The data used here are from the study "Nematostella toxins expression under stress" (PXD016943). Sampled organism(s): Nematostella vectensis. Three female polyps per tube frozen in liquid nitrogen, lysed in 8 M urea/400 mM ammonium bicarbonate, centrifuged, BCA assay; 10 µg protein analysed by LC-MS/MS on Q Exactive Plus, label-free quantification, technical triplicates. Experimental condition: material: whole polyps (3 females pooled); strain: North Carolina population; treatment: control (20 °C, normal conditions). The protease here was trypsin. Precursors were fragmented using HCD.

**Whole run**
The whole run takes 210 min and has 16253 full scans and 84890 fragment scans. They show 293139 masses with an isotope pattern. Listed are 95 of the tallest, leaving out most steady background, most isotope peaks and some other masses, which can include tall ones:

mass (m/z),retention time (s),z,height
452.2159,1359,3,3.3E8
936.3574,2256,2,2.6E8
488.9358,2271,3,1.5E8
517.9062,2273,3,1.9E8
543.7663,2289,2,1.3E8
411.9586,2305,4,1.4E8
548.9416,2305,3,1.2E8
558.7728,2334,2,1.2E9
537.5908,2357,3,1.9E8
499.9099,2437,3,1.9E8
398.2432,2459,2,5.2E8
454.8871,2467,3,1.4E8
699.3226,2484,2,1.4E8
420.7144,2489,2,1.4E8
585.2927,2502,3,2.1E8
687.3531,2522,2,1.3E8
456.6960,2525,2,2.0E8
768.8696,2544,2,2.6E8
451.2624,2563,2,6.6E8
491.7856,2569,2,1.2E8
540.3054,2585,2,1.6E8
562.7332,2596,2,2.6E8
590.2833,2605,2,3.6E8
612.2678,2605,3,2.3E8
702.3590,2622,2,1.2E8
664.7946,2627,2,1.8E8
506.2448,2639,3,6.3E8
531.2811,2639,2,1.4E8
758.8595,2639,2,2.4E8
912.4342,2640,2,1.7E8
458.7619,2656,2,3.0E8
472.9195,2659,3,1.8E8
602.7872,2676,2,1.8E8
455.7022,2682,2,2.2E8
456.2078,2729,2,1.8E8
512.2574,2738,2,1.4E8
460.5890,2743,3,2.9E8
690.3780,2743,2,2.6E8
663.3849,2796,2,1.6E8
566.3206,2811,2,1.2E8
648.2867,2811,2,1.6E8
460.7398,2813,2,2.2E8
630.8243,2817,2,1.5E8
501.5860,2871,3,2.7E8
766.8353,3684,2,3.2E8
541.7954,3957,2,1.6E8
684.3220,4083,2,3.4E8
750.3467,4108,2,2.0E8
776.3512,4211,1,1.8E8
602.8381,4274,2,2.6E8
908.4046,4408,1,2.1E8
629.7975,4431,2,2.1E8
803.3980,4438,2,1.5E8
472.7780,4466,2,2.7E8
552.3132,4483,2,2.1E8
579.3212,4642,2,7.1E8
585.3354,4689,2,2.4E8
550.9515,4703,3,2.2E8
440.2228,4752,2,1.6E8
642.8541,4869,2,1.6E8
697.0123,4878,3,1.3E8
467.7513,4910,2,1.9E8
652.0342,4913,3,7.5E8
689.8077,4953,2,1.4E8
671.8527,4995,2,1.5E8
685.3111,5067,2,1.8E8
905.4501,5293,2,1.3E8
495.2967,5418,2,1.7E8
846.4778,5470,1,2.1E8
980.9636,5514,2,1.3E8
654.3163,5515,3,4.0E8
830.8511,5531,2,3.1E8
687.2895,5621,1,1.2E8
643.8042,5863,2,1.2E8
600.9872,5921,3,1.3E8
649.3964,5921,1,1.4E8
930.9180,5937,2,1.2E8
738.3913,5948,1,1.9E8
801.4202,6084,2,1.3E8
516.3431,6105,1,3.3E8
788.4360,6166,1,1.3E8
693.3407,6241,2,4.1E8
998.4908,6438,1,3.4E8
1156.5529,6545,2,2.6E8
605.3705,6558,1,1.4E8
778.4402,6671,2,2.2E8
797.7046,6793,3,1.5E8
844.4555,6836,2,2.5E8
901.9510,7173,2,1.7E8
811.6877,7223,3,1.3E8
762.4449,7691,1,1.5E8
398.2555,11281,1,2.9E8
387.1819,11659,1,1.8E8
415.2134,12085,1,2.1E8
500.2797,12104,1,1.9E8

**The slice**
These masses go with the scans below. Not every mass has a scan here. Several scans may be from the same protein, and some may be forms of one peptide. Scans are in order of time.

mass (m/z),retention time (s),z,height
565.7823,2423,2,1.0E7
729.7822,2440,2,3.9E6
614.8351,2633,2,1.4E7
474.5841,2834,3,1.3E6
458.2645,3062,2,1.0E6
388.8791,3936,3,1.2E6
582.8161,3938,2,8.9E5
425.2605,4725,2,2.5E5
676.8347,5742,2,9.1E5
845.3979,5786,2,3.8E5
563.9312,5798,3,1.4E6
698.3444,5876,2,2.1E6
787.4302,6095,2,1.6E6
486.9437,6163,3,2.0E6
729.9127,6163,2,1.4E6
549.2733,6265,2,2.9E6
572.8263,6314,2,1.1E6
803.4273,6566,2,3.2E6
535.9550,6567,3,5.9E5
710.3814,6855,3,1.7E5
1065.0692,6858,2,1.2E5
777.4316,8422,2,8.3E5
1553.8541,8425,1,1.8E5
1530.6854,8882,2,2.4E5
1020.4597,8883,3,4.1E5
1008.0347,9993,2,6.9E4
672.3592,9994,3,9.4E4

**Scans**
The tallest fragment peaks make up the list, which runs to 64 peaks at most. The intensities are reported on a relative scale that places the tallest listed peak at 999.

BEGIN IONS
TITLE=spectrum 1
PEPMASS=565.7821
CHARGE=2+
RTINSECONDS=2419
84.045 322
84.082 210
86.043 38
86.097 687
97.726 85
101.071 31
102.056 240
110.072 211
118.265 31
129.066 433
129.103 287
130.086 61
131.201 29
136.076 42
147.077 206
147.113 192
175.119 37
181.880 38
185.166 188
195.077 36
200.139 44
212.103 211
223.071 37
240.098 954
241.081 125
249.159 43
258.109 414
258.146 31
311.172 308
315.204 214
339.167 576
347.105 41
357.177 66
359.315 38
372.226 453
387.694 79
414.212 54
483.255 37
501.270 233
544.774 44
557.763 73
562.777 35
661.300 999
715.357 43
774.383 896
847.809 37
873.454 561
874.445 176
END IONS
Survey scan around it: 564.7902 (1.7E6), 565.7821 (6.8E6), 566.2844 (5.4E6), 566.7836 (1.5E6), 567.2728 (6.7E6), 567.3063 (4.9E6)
Annotation:
- y1 +K, 147.113
- y3 +PA, 315.204
- y4 +G, 372.226
- y5 +E, 501.270
- y6 +C(+57.02), 661.300
- y7 +I, 774.383
- y7(2+), 387.694
- y8 +V, 873.454
- b2 +EQ, 258.109
- b3 +V, 357.177
- y1-18, 129.103
- y1-17, 130.086
- y2-18, 200.139
- y5-18, 483.255
- b2-18, 240.098
- b2-17, 241.081
- b3-18, 339.167
- a1, 102.056
- internal C(+57.02)EG, 347.105
- Imm-E-18, 84.045
- Imm-K-17, 84.082
- Imm-L/I, 86.097
- Imm-Q, 101.071
Top candidate: EQVIC(+57.02)EGPAK (99%)
From: Uncharacterized protein (NEMVEDRAFT_v1g247411, A7SU27)

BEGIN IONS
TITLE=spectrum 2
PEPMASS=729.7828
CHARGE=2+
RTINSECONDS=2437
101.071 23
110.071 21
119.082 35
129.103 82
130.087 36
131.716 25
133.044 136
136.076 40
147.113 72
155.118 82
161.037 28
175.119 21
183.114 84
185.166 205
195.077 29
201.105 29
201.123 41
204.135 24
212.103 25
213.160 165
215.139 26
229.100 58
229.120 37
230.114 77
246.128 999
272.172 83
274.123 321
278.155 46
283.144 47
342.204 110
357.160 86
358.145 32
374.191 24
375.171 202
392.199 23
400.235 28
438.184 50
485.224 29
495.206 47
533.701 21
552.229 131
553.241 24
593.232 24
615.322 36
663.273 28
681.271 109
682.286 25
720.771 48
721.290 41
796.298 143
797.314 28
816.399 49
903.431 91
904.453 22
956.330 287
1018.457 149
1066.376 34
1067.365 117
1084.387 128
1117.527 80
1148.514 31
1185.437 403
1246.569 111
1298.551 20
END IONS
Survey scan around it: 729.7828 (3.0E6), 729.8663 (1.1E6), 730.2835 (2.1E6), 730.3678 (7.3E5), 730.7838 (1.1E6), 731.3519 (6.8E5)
Annotation:
- y1 +K, 147.113
- y2 +M, 278.155
- y3 +C(+57.02), 438.184
- y4 +G, 495.206
- y5 +G, 552.229
- y6 +E, 681.271
- y7 +D, 796.298
- y8 +C(+57.02), 956.330
- y9 +Q, 1084.387
- y10 +T, 1185.437
- b2 +C(+57.02)L, 274.123
- b3 +T, 375.171
- y1-18, 129.103
- y1-17, 130.087
- y9-18, 1066.376
- y9-17, 1067.365
- b3-18, 357.160
- b4-18, 485.224
- a1, 133.044
- a2, 246.128
- precursor-18(2+), 720.771
- internal TQ-18, 212.103
- internal LT, 215.139
- internal TQ, 230.114
- Imm-Q, 101.071
Top candidate: C(+57.02)LTQC(+57.02)DEGGC(+57.02)MK (99%)
From: Toxin NvePTx1 (v1g239401, A7RMN1)
Probable co-eluting peptide: IVEVDSSNSQQPR [z=2] - y1 175.119, b2 213.160, y2 272.172, b3 342.204, y5 615.322, y7 816.399, y8 903.431, y9 1018.457, y10 1117.527, y11 1246.569

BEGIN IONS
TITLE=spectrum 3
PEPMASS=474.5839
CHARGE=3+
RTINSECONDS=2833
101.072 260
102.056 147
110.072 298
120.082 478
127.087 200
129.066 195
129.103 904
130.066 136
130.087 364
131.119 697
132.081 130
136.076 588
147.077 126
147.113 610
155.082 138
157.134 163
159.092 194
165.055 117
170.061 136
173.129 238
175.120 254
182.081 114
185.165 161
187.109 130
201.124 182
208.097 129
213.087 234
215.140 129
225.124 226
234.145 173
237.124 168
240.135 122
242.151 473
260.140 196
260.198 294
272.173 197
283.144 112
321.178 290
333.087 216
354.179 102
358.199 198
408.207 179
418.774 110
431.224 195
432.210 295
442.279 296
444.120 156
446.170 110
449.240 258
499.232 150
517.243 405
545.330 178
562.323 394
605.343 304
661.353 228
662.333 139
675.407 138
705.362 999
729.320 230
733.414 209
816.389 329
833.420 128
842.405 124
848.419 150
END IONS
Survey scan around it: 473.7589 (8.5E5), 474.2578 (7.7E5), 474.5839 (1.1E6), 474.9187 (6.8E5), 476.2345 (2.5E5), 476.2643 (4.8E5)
Annotation:
- y1 +K, 147.113
- y2 +S, 234.145
- y3 +S, 321.178
- y4 +Q, 449.240
- y4(2+), 225.124
- y5 +L, 562.323
- y6 +I, 675.407
- y1-18, 129.103
- y1-17, 130.087
- y4-18, 431.224
- y4-17, 432.210
- b3-18, 354.179
- b4-18, 517.243
- b6-18, 729.320
- b7-18, 842.405
- a1, 102.056
- Imm-Q, 101.072
- Imm-Y, 136.076
Top candidate: ENKYPDILQSSK (99%)
From: Three-domain arginine kinase (I0FXI8)

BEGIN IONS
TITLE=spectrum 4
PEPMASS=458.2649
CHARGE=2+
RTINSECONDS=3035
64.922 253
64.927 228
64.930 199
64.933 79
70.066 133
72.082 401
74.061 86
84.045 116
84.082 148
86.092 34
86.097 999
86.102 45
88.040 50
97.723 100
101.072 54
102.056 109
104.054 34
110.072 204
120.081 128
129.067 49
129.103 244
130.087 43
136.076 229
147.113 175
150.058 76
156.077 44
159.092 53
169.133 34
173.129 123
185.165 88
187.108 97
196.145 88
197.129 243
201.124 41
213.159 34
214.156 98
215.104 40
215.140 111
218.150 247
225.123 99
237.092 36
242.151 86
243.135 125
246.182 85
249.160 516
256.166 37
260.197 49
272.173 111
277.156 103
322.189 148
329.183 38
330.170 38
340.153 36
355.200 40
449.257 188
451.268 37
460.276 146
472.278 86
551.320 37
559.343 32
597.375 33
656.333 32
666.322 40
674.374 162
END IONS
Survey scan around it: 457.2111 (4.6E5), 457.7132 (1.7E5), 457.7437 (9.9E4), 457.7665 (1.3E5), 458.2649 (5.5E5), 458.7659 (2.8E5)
Annotation:
- y1 +K, 147.113
- y2 +A, 218.150
- y4 +LE, 460.276
- y5 +V, 559.343
- y6 +D, 674.374
- b2 +QI, 242.151
- y1-18, 129.103
- y1-17, 130.087
- y2-17, 201.124
- y3-17, 330.170
- b2-17, 225.123
- b3-17, 340.153
- b5-18, 551.320
- a1, 101.072
- a2, 214.156
- a3, 329.183
- precursor-18(2+), 449.257
- Imm-V, 72.082
- Imm-E-18, 84.045
- Imm-K-17, 84.082
- Imm-L/I, 86.097
- Imm-D, 88.040
- Imm-E, 102.056
Top candidate: QIDVLEAK (99%)
From: Uncharacterized protein (NEMVEDRAFT_v1g233699, A7SXL2)

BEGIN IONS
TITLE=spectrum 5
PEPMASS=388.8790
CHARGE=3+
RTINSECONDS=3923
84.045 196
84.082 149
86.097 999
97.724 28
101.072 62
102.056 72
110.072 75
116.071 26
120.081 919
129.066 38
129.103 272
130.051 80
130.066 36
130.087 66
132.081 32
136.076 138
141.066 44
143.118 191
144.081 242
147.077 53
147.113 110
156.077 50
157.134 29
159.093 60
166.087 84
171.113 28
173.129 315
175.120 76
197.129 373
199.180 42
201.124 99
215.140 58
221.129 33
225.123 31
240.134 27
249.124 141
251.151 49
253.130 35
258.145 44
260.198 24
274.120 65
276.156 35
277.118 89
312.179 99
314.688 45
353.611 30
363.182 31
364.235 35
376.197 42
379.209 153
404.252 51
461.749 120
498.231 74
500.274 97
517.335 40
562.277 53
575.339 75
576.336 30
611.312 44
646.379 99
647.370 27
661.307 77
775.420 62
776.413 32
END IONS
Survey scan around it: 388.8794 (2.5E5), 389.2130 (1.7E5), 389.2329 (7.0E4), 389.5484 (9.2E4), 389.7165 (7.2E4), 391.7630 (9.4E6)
Annotation:
- y1 +K, 147.113
- y2 +E, 276.156
- y3 +K, 404.252
- y4 +L, 517.335
- y5 +E, 646.379
- y6 +E, 775.420
- y7(2+) +F, 461.749
- y1-18, 129.103
- y1-17, 130.087
- y2-18, 258.145
- y5-18(2+), 314.688
- y6-18(2+), 379.209
- b2-18, 225.123
- a1, 102.056
- a2, 215.140
- internal FE-28, 249.124
- internal FE, 277.118
- internal EELK, 500.274
- Imm-E-18, 84.045
- Imm-K-17, 84.082
- Imm-L/I, 86.097
- Imm-F, 120.081
Top candidate: ELFEELKEK (99%)
From: Three-domain arginine kinase (I0FXI8)

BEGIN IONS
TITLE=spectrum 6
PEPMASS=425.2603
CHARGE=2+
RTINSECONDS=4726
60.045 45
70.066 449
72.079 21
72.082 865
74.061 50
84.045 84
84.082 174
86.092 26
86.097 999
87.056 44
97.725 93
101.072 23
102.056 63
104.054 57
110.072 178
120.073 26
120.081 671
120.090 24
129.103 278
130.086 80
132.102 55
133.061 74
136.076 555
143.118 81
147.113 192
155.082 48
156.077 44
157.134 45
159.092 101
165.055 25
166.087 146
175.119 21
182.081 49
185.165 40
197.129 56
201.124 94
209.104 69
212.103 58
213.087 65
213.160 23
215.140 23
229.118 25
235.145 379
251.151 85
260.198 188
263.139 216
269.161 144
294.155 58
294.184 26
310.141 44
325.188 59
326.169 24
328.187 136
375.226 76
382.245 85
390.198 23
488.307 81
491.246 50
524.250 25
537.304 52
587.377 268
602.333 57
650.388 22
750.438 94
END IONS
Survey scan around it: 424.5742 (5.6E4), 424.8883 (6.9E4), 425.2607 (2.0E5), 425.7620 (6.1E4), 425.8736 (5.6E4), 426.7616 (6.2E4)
Annotation:
- y1 +K, 147.113
- y2 +I, 260.198
- y3 +D, 375.226
- y4 +L, 488.307
- y5 +V, 587.377
- y6 +Y, 750.438
- b2 +VY, 263.139
- y1-18, 129.103
- y1-17, 130.086
- a2, 235.145
- internal VL-28, 185.165
- internal LD-28, 201.124
- internal VL, 213.160
- internal LD, 229.118
- internal VLD, 328.187
- Imm-V, 72.082
- Imm-K-17, 84.082
- Imm-L/I, 86.097
- Imm-Y, 136.076
Top candidate: VYVLDIK (99%)
From: MHD domain-containing protein (NEMVEDRAFT_v1g162648, A7RTW3)

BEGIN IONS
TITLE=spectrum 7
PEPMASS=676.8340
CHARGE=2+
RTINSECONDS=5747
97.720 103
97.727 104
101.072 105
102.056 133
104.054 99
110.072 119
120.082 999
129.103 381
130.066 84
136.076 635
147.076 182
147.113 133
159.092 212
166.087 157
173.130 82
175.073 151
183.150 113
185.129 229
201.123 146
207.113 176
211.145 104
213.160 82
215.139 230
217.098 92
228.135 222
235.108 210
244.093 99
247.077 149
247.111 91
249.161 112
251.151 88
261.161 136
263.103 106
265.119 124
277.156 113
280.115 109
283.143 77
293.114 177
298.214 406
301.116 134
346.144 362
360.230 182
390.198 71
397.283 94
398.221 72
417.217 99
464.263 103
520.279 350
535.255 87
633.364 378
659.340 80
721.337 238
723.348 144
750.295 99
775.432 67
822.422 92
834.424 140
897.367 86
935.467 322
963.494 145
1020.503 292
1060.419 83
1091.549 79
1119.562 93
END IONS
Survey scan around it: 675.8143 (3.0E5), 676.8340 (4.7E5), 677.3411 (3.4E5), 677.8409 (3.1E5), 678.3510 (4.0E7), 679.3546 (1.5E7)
Annotation:
- y1 +K, 147.113
- y4 +DC(+57.02)I, 535.255
- y5 +W, 721.337
- y6 +L, 834.424
- y7 +T, 935.467
- y9 +GV, 1091.549
- b2 +SS, 175.073
- y1-18, 129.103
- b3-18, 244.093
- b4-18, 301.116
- a2, 147.076
- Imm-W, 159.092
Top candidate: SSSGVTLWDC(+57.02)IK (99%)
From: Three-domain arginine kinase (I0FXI8)

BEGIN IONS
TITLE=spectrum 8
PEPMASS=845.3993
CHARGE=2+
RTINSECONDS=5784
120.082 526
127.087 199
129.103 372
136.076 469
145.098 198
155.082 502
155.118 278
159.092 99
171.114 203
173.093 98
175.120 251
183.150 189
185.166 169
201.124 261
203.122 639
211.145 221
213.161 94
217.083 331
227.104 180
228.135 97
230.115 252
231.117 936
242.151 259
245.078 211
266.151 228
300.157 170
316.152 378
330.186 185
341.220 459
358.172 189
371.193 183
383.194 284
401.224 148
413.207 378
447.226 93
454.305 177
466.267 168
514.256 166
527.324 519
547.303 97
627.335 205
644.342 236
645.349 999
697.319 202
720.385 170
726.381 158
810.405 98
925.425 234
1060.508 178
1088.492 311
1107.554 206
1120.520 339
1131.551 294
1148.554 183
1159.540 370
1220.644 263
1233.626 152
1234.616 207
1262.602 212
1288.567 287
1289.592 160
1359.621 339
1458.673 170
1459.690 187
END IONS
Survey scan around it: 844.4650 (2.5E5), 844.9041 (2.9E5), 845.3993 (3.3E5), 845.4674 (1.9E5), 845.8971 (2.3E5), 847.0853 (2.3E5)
Annotation:
- y1 +R, 175.120
- y4 +C(+57.02)LV, 547.303
- y8, 1060.508
- y9 +A, 1131.551
- b2 +DE, 245.078
- a2, 217.083
- Imm-F, 120.082
Top candidate: DESNLANN(+0.98)FHC(+57.02)LVR (15%); alternatively DESNLAN(+0.98)NFHC(+57.02)LVR (10%)
Too few site-determining ions to place the modification firmly.
From: Uncharacterized protein (NEMVEDRAFT_v1g233699, A7SXL2), if the peptide is right

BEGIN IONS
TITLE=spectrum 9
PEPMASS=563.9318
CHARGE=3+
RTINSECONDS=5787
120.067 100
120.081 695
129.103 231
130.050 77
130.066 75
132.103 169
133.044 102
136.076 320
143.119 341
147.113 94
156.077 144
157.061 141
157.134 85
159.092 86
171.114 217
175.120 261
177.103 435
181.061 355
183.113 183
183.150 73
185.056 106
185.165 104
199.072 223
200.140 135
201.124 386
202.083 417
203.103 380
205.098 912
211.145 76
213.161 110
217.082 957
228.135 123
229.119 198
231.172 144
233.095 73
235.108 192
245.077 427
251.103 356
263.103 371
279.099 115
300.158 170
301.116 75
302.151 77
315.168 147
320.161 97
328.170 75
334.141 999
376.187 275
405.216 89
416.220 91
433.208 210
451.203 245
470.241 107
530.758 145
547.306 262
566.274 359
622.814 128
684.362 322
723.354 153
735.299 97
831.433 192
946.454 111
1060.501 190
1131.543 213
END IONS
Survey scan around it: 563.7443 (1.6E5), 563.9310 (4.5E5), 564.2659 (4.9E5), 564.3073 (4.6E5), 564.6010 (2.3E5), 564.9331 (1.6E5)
Annotation:
- y1 +R, 175.120
- y4 +C(+57.02)LV, 547.306
- y5 +H, 684.362
- y6 +F, 831.433
- y6(2+), 416.220
- y7 +N(+0.98), 946.454
- y8 +N, 1060.501
- y8(2+), 530.758
- y9 +A, 1131.543
- y9(2+), 566.274
- y10(2+) +L, 622.814
- y12(2+) +SN, 723.354
- b2 +DE, 245.077
- a2, 217.082
- internal ANN(+0.98), 301.116
- internal SNL, 315.168
- Imm-F, 120.081
- Imm-C(cam), 133.044
Top candidate: DESNLANN(+0.98)FHC(+57.02)LVR (90%); alternatively DESNLAN(+0.98)NFHC(+57.02)LVR (10%)
Too few site-determining ions to place the modification firmly.
From: Uncharacterized protein (NEMVEDRAFT_v1g233699, A7SXL2)

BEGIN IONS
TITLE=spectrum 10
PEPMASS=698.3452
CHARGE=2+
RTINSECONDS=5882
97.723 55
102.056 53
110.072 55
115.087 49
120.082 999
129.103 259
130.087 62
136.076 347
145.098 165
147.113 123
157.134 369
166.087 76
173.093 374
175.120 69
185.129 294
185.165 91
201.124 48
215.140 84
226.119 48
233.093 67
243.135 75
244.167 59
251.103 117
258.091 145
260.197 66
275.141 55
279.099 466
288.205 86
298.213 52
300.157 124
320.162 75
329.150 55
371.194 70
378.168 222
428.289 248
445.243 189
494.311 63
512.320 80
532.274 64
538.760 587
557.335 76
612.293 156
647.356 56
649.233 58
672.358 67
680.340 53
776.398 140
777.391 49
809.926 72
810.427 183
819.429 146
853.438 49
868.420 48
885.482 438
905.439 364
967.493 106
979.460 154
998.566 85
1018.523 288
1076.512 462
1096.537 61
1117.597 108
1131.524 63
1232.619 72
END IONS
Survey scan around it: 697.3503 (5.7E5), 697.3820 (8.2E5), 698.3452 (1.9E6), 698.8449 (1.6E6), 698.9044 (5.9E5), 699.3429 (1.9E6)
Annotation:
- y1 +F, 166.087
- y5, 647.356
- y6 +E, 776.398
- y8 +IE, 1018.523
- y9 +V, 1117.597
- y10 +D, 1232.619
- b2 +YD, 279.099
- b3 +V, 378.168
- b7, 905.439
- a2, 251.103
- Imm-E, 102.056
- Imm-F, 120.082
- Imm-Y, 136.076
Top candidate: YDVIEERPEVF (99%)
From: Uncharacterized protein (NEMVEDRAFT_v1g233699, A7SXL2)

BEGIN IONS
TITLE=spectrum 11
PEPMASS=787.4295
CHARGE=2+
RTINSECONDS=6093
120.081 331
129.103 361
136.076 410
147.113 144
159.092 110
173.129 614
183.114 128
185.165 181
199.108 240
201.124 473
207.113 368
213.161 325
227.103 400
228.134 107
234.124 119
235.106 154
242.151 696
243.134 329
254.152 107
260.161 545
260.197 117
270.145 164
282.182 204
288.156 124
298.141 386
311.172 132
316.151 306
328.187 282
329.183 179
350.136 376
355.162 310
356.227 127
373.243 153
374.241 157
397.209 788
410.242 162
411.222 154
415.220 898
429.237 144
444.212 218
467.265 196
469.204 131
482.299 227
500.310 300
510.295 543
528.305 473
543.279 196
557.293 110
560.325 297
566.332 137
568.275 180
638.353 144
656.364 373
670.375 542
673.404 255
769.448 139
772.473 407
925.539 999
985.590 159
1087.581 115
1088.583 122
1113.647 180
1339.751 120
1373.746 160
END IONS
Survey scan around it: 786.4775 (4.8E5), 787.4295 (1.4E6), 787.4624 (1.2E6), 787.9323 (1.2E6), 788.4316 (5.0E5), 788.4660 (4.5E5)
Annotation:
- y1 +K, 147.113
- y2 +I, 260.197
- y3 +N, 374.241
- y4 +W, 560.325
- y5 +I, 673.404
- y6 +V, 772.473
- y8 +NV, 985.590
- y9 +Q, 1113.647
- y11 +PE, 1339.751
- y11(2+), 670.375
- b2 +YA, 235.106
- y1-18, 129.103
- a2, 207.113
- internal APE, 298.141
- internal PEQ, 355.162
- internal PEQN, 469.204
- internal PEQNV, 568.275
- Imm-Y, 136.076
- Imm-W, 159.092
Top candidate: YAPEQNVVIWNIK (99%)
From: MHD domain-containing protein (NEMVEDRAFT_v1g162648, A7RTW3)

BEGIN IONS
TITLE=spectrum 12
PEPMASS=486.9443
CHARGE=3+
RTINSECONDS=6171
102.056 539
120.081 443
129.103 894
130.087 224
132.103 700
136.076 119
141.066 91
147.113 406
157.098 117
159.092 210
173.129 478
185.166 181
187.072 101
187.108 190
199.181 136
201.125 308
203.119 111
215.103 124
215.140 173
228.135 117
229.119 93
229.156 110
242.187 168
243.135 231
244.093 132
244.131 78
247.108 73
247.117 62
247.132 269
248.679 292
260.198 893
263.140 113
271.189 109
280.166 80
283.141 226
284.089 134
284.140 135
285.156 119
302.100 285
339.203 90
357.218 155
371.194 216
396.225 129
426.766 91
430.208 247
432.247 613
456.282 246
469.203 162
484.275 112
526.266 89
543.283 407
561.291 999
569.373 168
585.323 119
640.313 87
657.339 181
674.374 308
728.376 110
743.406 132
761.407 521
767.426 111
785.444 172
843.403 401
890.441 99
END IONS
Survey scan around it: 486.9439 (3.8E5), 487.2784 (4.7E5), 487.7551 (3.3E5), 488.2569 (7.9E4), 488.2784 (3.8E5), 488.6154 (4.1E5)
Annotation:
- y1 +K, 147.113
- y2 +L, 260.198
- y4 +GD, 432.247
- y5 +E, 561.291
- y6 +L, 674.374
- y7 +S, 761.407
- b2 +IK, 242.187
- b3 +D, 357.218
- b4 +V, 456.282
- b5 +L, 569.373
- b7 +ES, 785.444
- y1-18, 129.103
- y1-17, 130.087
- y5-18, 543.283
- b3-18, 339.203
- b7-18, 767.426
- internal EGD-18, 284.089
- internal EGD, 302.100
- Imm-E, 102.056
Top candidate: IKDVLESLEGDLK (99%)
From: Three-domain arginine kinase (I0FXI8)

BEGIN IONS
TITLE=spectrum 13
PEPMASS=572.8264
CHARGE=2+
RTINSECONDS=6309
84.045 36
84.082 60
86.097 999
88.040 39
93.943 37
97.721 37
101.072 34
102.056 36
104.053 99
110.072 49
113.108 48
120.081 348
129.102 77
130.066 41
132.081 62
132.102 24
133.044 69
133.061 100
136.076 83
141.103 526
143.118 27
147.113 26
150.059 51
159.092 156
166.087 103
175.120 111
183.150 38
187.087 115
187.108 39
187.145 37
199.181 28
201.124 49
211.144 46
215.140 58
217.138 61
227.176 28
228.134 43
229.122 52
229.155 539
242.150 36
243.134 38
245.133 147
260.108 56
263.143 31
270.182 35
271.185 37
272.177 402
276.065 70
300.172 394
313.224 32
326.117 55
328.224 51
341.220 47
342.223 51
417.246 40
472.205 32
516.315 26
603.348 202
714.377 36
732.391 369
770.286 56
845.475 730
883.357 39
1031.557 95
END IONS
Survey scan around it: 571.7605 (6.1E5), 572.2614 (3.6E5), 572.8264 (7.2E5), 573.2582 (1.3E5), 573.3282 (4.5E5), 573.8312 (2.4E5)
Annotation:
- y1 +R, 175.120
- y3 +IE, 417.246
- y4 +V, 516.315
- y5 +S, 603.348
- y6 +E, 732.391
- y7 +I, 845.475
- y8 +W, 1031.557
- b2 +IW, 300.172
- y6-18, 714.377
- a2, 272.177
- internal SV, 187.108
- internal IE-28, 215.140
- internal IE, 243.134
- Imm-E-18, 84.045
- Imm-L/I, 86.097
- Imm-E, 102.056
- Imm-W, 159.092
Top candidate: IWIESVIER (99%)
From: MHD domain-containing protein (NEMVEDRAFT_v1g162648, A7RTW3)

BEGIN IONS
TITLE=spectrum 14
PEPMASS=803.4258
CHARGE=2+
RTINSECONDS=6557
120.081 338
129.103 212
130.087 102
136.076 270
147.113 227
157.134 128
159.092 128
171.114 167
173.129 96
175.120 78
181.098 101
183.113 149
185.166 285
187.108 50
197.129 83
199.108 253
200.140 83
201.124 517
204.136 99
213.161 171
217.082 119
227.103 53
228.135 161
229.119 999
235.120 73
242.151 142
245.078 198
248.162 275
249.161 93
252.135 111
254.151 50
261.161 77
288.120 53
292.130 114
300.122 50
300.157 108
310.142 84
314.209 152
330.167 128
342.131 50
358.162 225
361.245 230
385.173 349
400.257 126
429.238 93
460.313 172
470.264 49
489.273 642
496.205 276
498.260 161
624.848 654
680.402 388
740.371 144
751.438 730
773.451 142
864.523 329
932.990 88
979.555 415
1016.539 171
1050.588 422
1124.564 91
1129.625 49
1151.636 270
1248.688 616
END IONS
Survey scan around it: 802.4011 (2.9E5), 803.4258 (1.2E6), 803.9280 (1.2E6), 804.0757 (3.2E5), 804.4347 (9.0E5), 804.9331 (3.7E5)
Annotation:
- y1 +K, 147.113
- y2 +T, 248.162
- y3 +L, 361.245
- y4 +V, 460.313
- y6 +GY, 680.402
- y7 +A, 751.438
- y8 +I, 864.523
- y9 +D, 979.555
- y10 +A, 1050.588
- y11 +T, 1151.636
- y12 +P, 1248.688
- y12(2+), 624.848
- b2 +LD, 229.119
- b3 +E, 358.162
- y1-18, 129.103
- y1-17, 130.087
- a2, 201.124
- a3, 330.167
- internal PT-28, 171.114
- internal PT-18, 181.098
- internal VL-28, 185.166
- internal PT, 199.108
- internal VL, 213.161
- internal DE-28, 217.082
- internal EP, 227.103
- internal IAG, 242.151
- internal DE, 245.078
- internal TAD, 288.120
- internal AGY, 292.130
- internal ADI, 300.157
- internal VLT, 314.209
- internal DEP, 342.131
- internal PTAD, 385.173
- internal PTADI, 498.260
- Imm-Y, 136.076
Top candidate: LDEPTADIAGYVLTK (99%)
From: Uncharacterized protein (NEMVEDRAFT_v1g233699, A7SXL2)

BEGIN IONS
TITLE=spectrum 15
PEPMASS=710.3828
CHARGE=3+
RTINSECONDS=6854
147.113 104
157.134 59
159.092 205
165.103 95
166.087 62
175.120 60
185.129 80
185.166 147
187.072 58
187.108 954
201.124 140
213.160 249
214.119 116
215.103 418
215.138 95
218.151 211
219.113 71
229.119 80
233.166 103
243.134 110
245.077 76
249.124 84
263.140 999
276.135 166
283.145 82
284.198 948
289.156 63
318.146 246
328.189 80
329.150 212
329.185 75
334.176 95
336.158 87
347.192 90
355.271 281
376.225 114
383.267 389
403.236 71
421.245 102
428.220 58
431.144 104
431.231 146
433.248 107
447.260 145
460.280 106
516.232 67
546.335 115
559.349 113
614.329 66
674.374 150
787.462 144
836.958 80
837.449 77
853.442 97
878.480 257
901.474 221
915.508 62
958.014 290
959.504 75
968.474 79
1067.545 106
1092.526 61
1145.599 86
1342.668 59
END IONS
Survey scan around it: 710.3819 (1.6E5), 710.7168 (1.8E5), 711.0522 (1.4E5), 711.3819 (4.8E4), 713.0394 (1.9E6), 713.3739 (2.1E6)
Against scan 4, the neutral mass is about 1213.61 Da heavier. Shared peaks include that scan's y1, y2, y4, y5 and y6.
Annotation:
- y1 +K, 147.113
- y2 +A, 218.151
- y3 +E, 347.192
- y4 +L, 460.280
- y5 +V, 559.349
- y6 +D, 674.374
- y7 +I, 787.462
- y8 +Q, 915.508
- y14(2+), 836.958
- y15(2+) +E, 901.474
- y16(2+) +I, 958.014
- b2 +DV, 215.103
- b3 +I, 328.189
- b8, 968.474
- b9 +V, 1067.545
- b11 +FQ, 1342.668
- y2-17, 201.124
- y3-18, 329.185
- a2, 187.108
Top candidate: DVIEERPEVFQIDVLEAK (99%)
From: Uncharacterized protein (NEMVEDRAFT_v1g233699, A7SXL2)

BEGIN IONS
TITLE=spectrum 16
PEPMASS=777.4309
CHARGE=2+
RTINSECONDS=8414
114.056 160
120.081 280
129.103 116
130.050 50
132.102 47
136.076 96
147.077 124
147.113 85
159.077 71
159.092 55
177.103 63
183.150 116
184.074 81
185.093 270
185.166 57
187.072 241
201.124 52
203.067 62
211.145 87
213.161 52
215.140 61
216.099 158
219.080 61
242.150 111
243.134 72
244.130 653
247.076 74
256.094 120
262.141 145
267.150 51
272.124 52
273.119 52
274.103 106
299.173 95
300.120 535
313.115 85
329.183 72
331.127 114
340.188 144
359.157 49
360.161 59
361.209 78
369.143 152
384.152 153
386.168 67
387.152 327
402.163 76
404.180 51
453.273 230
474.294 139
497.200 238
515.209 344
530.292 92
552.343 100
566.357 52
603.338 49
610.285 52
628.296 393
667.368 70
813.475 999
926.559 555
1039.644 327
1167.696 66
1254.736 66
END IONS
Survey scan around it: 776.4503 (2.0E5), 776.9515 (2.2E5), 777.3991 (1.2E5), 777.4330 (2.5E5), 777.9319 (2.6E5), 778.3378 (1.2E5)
Annotation:
- y1 +K, 147.113
- y2 +D, 262.141
- y3 +V, 361.209
- y4 +L, 474.294
- y5 +E, 603.338
- y7 +PL, 813.475
- y8 +L, 926.559
- y9 +L, 1039.644
- y10 +Q, 1167.696
- y11 +S, 1254.736
- b1 +(+42.01)-A, 114.056
- b2 +A, 185.093
- b3 +D, 300.120
- b4 +S, 387.152
- b5 +Q, 515.209
- b6 +L, 628.296
- y1-18, 129.103
- y2-18, 244.130
- b4-18, 369.143
- b5-18, 497.200
- b6-18, 610.285
- a3, 272.124
- a4, 359.157
- internal AD-28, 159.077
- internal LP-28, 183.150
- internal LV-28, 185.166
- internal AD, 187.072
- internal DS, 203.067
- internal LP, 211.145
- internal LV, 213.161
- internal LE-28, 215.140
- internal SQ, 216.099
- internal QL, 242.150
- internal LE, 243.134
- internal ADS-18, 256.094
- internal ADS, 274.103
- internal DSQ-18, 313.115
- internal SQL, 329.183
- internal DSQ, 331.127
- internal PLE, 340.188
- internal ADSQ, 402.163
- internal LPLE, 453.273
- internal PLELV, 552.343
- internal PLELVD, 667.368
Top candidate: (+42.01)-AADSQLLPLELVDK (99%)
From: U6 snRNA-associated Sm-like protein LSm5 (LSM5, A7RHV2)

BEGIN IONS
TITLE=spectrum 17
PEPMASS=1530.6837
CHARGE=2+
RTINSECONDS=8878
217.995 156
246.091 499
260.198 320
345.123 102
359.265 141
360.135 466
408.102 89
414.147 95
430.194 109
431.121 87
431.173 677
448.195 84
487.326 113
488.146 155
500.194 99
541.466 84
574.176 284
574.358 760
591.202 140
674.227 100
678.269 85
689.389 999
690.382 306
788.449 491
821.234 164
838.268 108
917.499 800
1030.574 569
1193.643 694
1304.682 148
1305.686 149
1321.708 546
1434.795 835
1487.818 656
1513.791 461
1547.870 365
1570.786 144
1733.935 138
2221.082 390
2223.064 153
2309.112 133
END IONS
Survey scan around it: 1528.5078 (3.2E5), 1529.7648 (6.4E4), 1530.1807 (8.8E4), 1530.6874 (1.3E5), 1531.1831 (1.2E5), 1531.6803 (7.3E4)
Annotation:
- y2 +IK, 260.198
- y3 +V, 359.265
- y4 +Q, 487.326
- y5 +S, 574.358
- y6 +D, 689.389
- y7 +V, 788.449
- y8 +E, 917.499
- y9 +L, 1030.574
- y10 +Y, 1193.643
- y11 +Q, 1321.708
- y12 +L, 1434.795
- y13 +L, 1547.870
- y14 +W, 1733.935
- y18, 2221.082
- b2 +NM, 246.091
- b3 +N, 360.135
- b4 +A, 431.173
- b5 +C(+57.02), 591.202
- b7 +C(+57.02)S, 838.268
- y11-17, 1304.682
- b4-17, 414.147
- b5-17, 574.176
- b7-17, 821.234
- internal C(+57.02)SP, 345.123
- internal C(+57.02)C(+57.02)S, 408.102
- internal VDSQ, 430.194
- internal PDC(+57.02)D, 488.146
- internal PDC(+57.02)DW, 674.227
- y11-17 M+1, 1305.686
Top candidate: NMNAC(+57.02)C(+57.02)SPDC(+57.02)DWLLQYLEVDSQVIK as its M+2 isotope (99%)
From: Uncharacterized protein (NEMVEDRAFT_v1g247411, A7SU27)

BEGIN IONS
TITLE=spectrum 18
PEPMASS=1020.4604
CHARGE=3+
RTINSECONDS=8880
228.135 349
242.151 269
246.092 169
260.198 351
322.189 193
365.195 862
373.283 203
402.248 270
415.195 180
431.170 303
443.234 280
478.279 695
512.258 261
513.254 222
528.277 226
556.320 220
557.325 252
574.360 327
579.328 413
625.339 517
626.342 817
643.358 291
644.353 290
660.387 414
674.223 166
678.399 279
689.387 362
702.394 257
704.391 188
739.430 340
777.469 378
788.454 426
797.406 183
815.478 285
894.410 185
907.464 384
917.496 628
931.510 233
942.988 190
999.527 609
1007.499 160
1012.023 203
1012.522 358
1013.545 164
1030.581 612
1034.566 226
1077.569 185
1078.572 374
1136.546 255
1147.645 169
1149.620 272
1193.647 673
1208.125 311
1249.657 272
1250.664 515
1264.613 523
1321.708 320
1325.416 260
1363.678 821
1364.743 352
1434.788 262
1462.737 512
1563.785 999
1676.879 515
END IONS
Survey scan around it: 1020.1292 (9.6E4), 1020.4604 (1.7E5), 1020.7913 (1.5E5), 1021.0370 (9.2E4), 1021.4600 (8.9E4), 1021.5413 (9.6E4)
Annotation:
- y2 +IK, 260.198
- y5 +SQV, 574.360
- y6 +D, 689.387
- y7 +V, 788.454
- y8 +E, 917.496
- y9 +L, 1030.581
- y10 +Y, 1193.647
- y11 +Q, 1321.708
- y12 +L, 1434.788
- b2 +NM, 246.092
- b4 +NA, 431.170
- b11, 1325.416
- internal PDC(+57.02)DW, 674.223
Top candidate: NMNAC(+57.02)C(+57.02)SPDC(+57.02)DWLLQYLEVDSQVIK as its M+1 isotope (99%)
From: Uncharacterized protein (NEMVEDRAFT_v1g247411, A7SU27)

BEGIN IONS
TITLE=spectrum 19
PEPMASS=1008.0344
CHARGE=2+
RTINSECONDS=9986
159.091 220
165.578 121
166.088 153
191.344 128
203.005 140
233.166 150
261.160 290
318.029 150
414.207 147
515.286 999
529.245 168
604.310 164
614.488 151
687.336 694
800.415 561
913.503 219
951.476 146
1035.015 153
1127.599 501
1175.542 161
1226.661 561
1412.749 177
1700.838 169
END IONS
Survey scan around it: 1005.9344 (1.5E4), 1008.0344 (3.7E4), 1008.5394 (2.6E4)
Annotation:
- y5, 515.286
- y7 +GD, 687.336
- y8 +L, 800.415
- y9 +I, 913.503
- y11 +DV, 1127.599
- y12 +V, 1226.661
- y13 +W, 1412.749
- y17(2+), 951.476
- b2 +LF, 261.160
- a2, 233.166
- internal LDNW, 529.245
- Imm-W, 159.091
Top candidate: LFLDNWVDVILGDPEAAK (99%)
From: Glucosylceramidase (NEMVEDRAFT_v1g168783, A7SBY2)

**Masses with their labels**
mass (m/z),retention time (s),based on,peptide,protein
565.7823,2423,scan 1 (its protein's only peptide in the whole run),EQVIC(+57.02)EGPAK,Uncharacterized protein (A7SU27) (rests on one peptide)
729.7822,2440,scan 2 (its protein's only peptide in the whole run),C(+57.02)LTQC(+57.02)DEGGC(+57.02)MK,v1g239401 (rests on one peptide)
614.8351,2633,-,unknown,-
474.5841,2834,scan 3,ENKYPDILQSSK,Three-domain arginine kinase (I0FXI8)
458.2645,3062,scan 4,QIDVLEAK,Uncharacterized protein (A7SXL2)
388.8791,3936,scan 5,ELFEELKEK,Three-domain arginine kinase (I0FXI8)
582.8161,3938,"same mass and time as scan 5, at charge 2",ELFEELKEK,Three-domain arginine kinase (I0FXI8)
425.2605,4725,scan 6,VYVLDIK,MHD domain-containing protein (A7RTW3)
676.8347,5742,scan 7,SSSGVTLWDC(+57.02)IK,Three-domain arginine kinase (I0FXI8)
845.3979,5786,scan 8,DESNLANN(+0.98)FHC(+57.02)LVR (only a guess),"Uncharacterized protein (A7SXL2), if the peptide is right"
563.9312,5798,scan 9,DESNLANN(+0.98)FHC(+57.02)LVR (site uncertain),Uncharacterized protein (A7SXL2)
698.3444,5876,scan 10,YDVIEERPEVF,Uncharacterized protein (A7SXL2)
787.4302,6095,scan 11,YAPEQNVVIWNIK,MHD domain-containing protein (A7RTW3)
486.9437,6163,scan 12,IKDVLESLEGDLK,Three-domain arginine kinase (I0FXI8)
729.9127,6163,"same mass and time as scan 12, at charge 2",IKDVLESLEGDLK,Three-domain arginine kinase (I0FXI8)
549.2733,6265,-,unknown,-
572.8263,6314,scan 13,IWIESVIER,MHD domain-containing protein (A7RTW3)
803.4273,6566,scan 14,LDEPTADIAGYVLTK,Uncharacterized protein (A7SXL2)
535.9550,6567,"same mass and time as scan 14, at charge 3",LDEPTADIAGYVLTK,Uncharacterized protein (A7SXL2)
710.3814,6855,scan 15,DVIEERPEVFQIDVLEAK,Uncharacterized protein (A7SXL2)
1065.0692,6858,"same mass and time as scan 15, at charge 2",DVIEERPEVFQIDVLEAK,Uncharacterized protein (A7SXL2)
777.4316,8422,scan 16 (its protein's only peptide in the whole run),(+42.01)-AADSQLLPLELVDK,LSM5 (rests on one peptide)
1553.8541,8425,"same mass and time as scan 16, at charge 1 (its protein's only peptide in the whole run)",(+42.01)-AADSQLLPLELVDK,LSM5 (rests on one peptide)
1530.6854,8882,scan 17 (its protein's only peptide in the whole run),NMNAC(+57.02)C(+57.02)SPDC(+57.02)DWLLQYLEVDSQVIK as its M+2 isotope,Uncharacterized protein (A7SU27) (rests on one peptide)
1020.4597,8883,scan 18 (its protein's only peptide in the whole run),NMNAC(+57.02)C(+57.02)SPDC(+57.02)DWLLQYLEVDSQVIK as its M+1 isotope,Uncharacterized protein (A7SU27) (rests on one peptide)
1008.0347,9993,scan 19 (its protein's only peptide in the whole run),LFLDNWVDVILGDPEAAK,Glucosylceramidase (A7SBY2) (rests on one peptide)
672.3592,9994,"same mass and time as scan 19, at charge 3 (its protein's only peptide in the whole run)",LFLDNWVDVILGDPEAAK,Glucosylceramidase (A7SBY2) (rests on one peptide)

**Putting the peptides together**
- Scans 1, 17 and 18: 2 peptides of Uncharacterized protein (NEMVEDRAFT_v1g247411, A7SU27). These scans cover residues 61-70 and 117-141 of its 146 residues.
- Scans 3, 5, 7 and 12: 4 peptides of Three-domain arginine kinase (I0FXI8). These scans cover residues 29-40, 54-62, 64-75 and 172-184 of its 1081 residues.
- Scans 4, 9, 10, 14 and 15: 5 peptides of Uncharacterized protein (NEMVEDRAFT_v1g233699, A7SXL2). These scans cover residues 109-123, 167-185 and 197-210 of its 228 residues. Scan 8 may belong here too.
- Scans 6, 11 and 13: 3 peptides of MHD domain-containing protein (NEMVEDRAFT_v1g162648, A7RTW3). These scans cover residues 6-12, 277-285 and 334-346 of its 423 residues.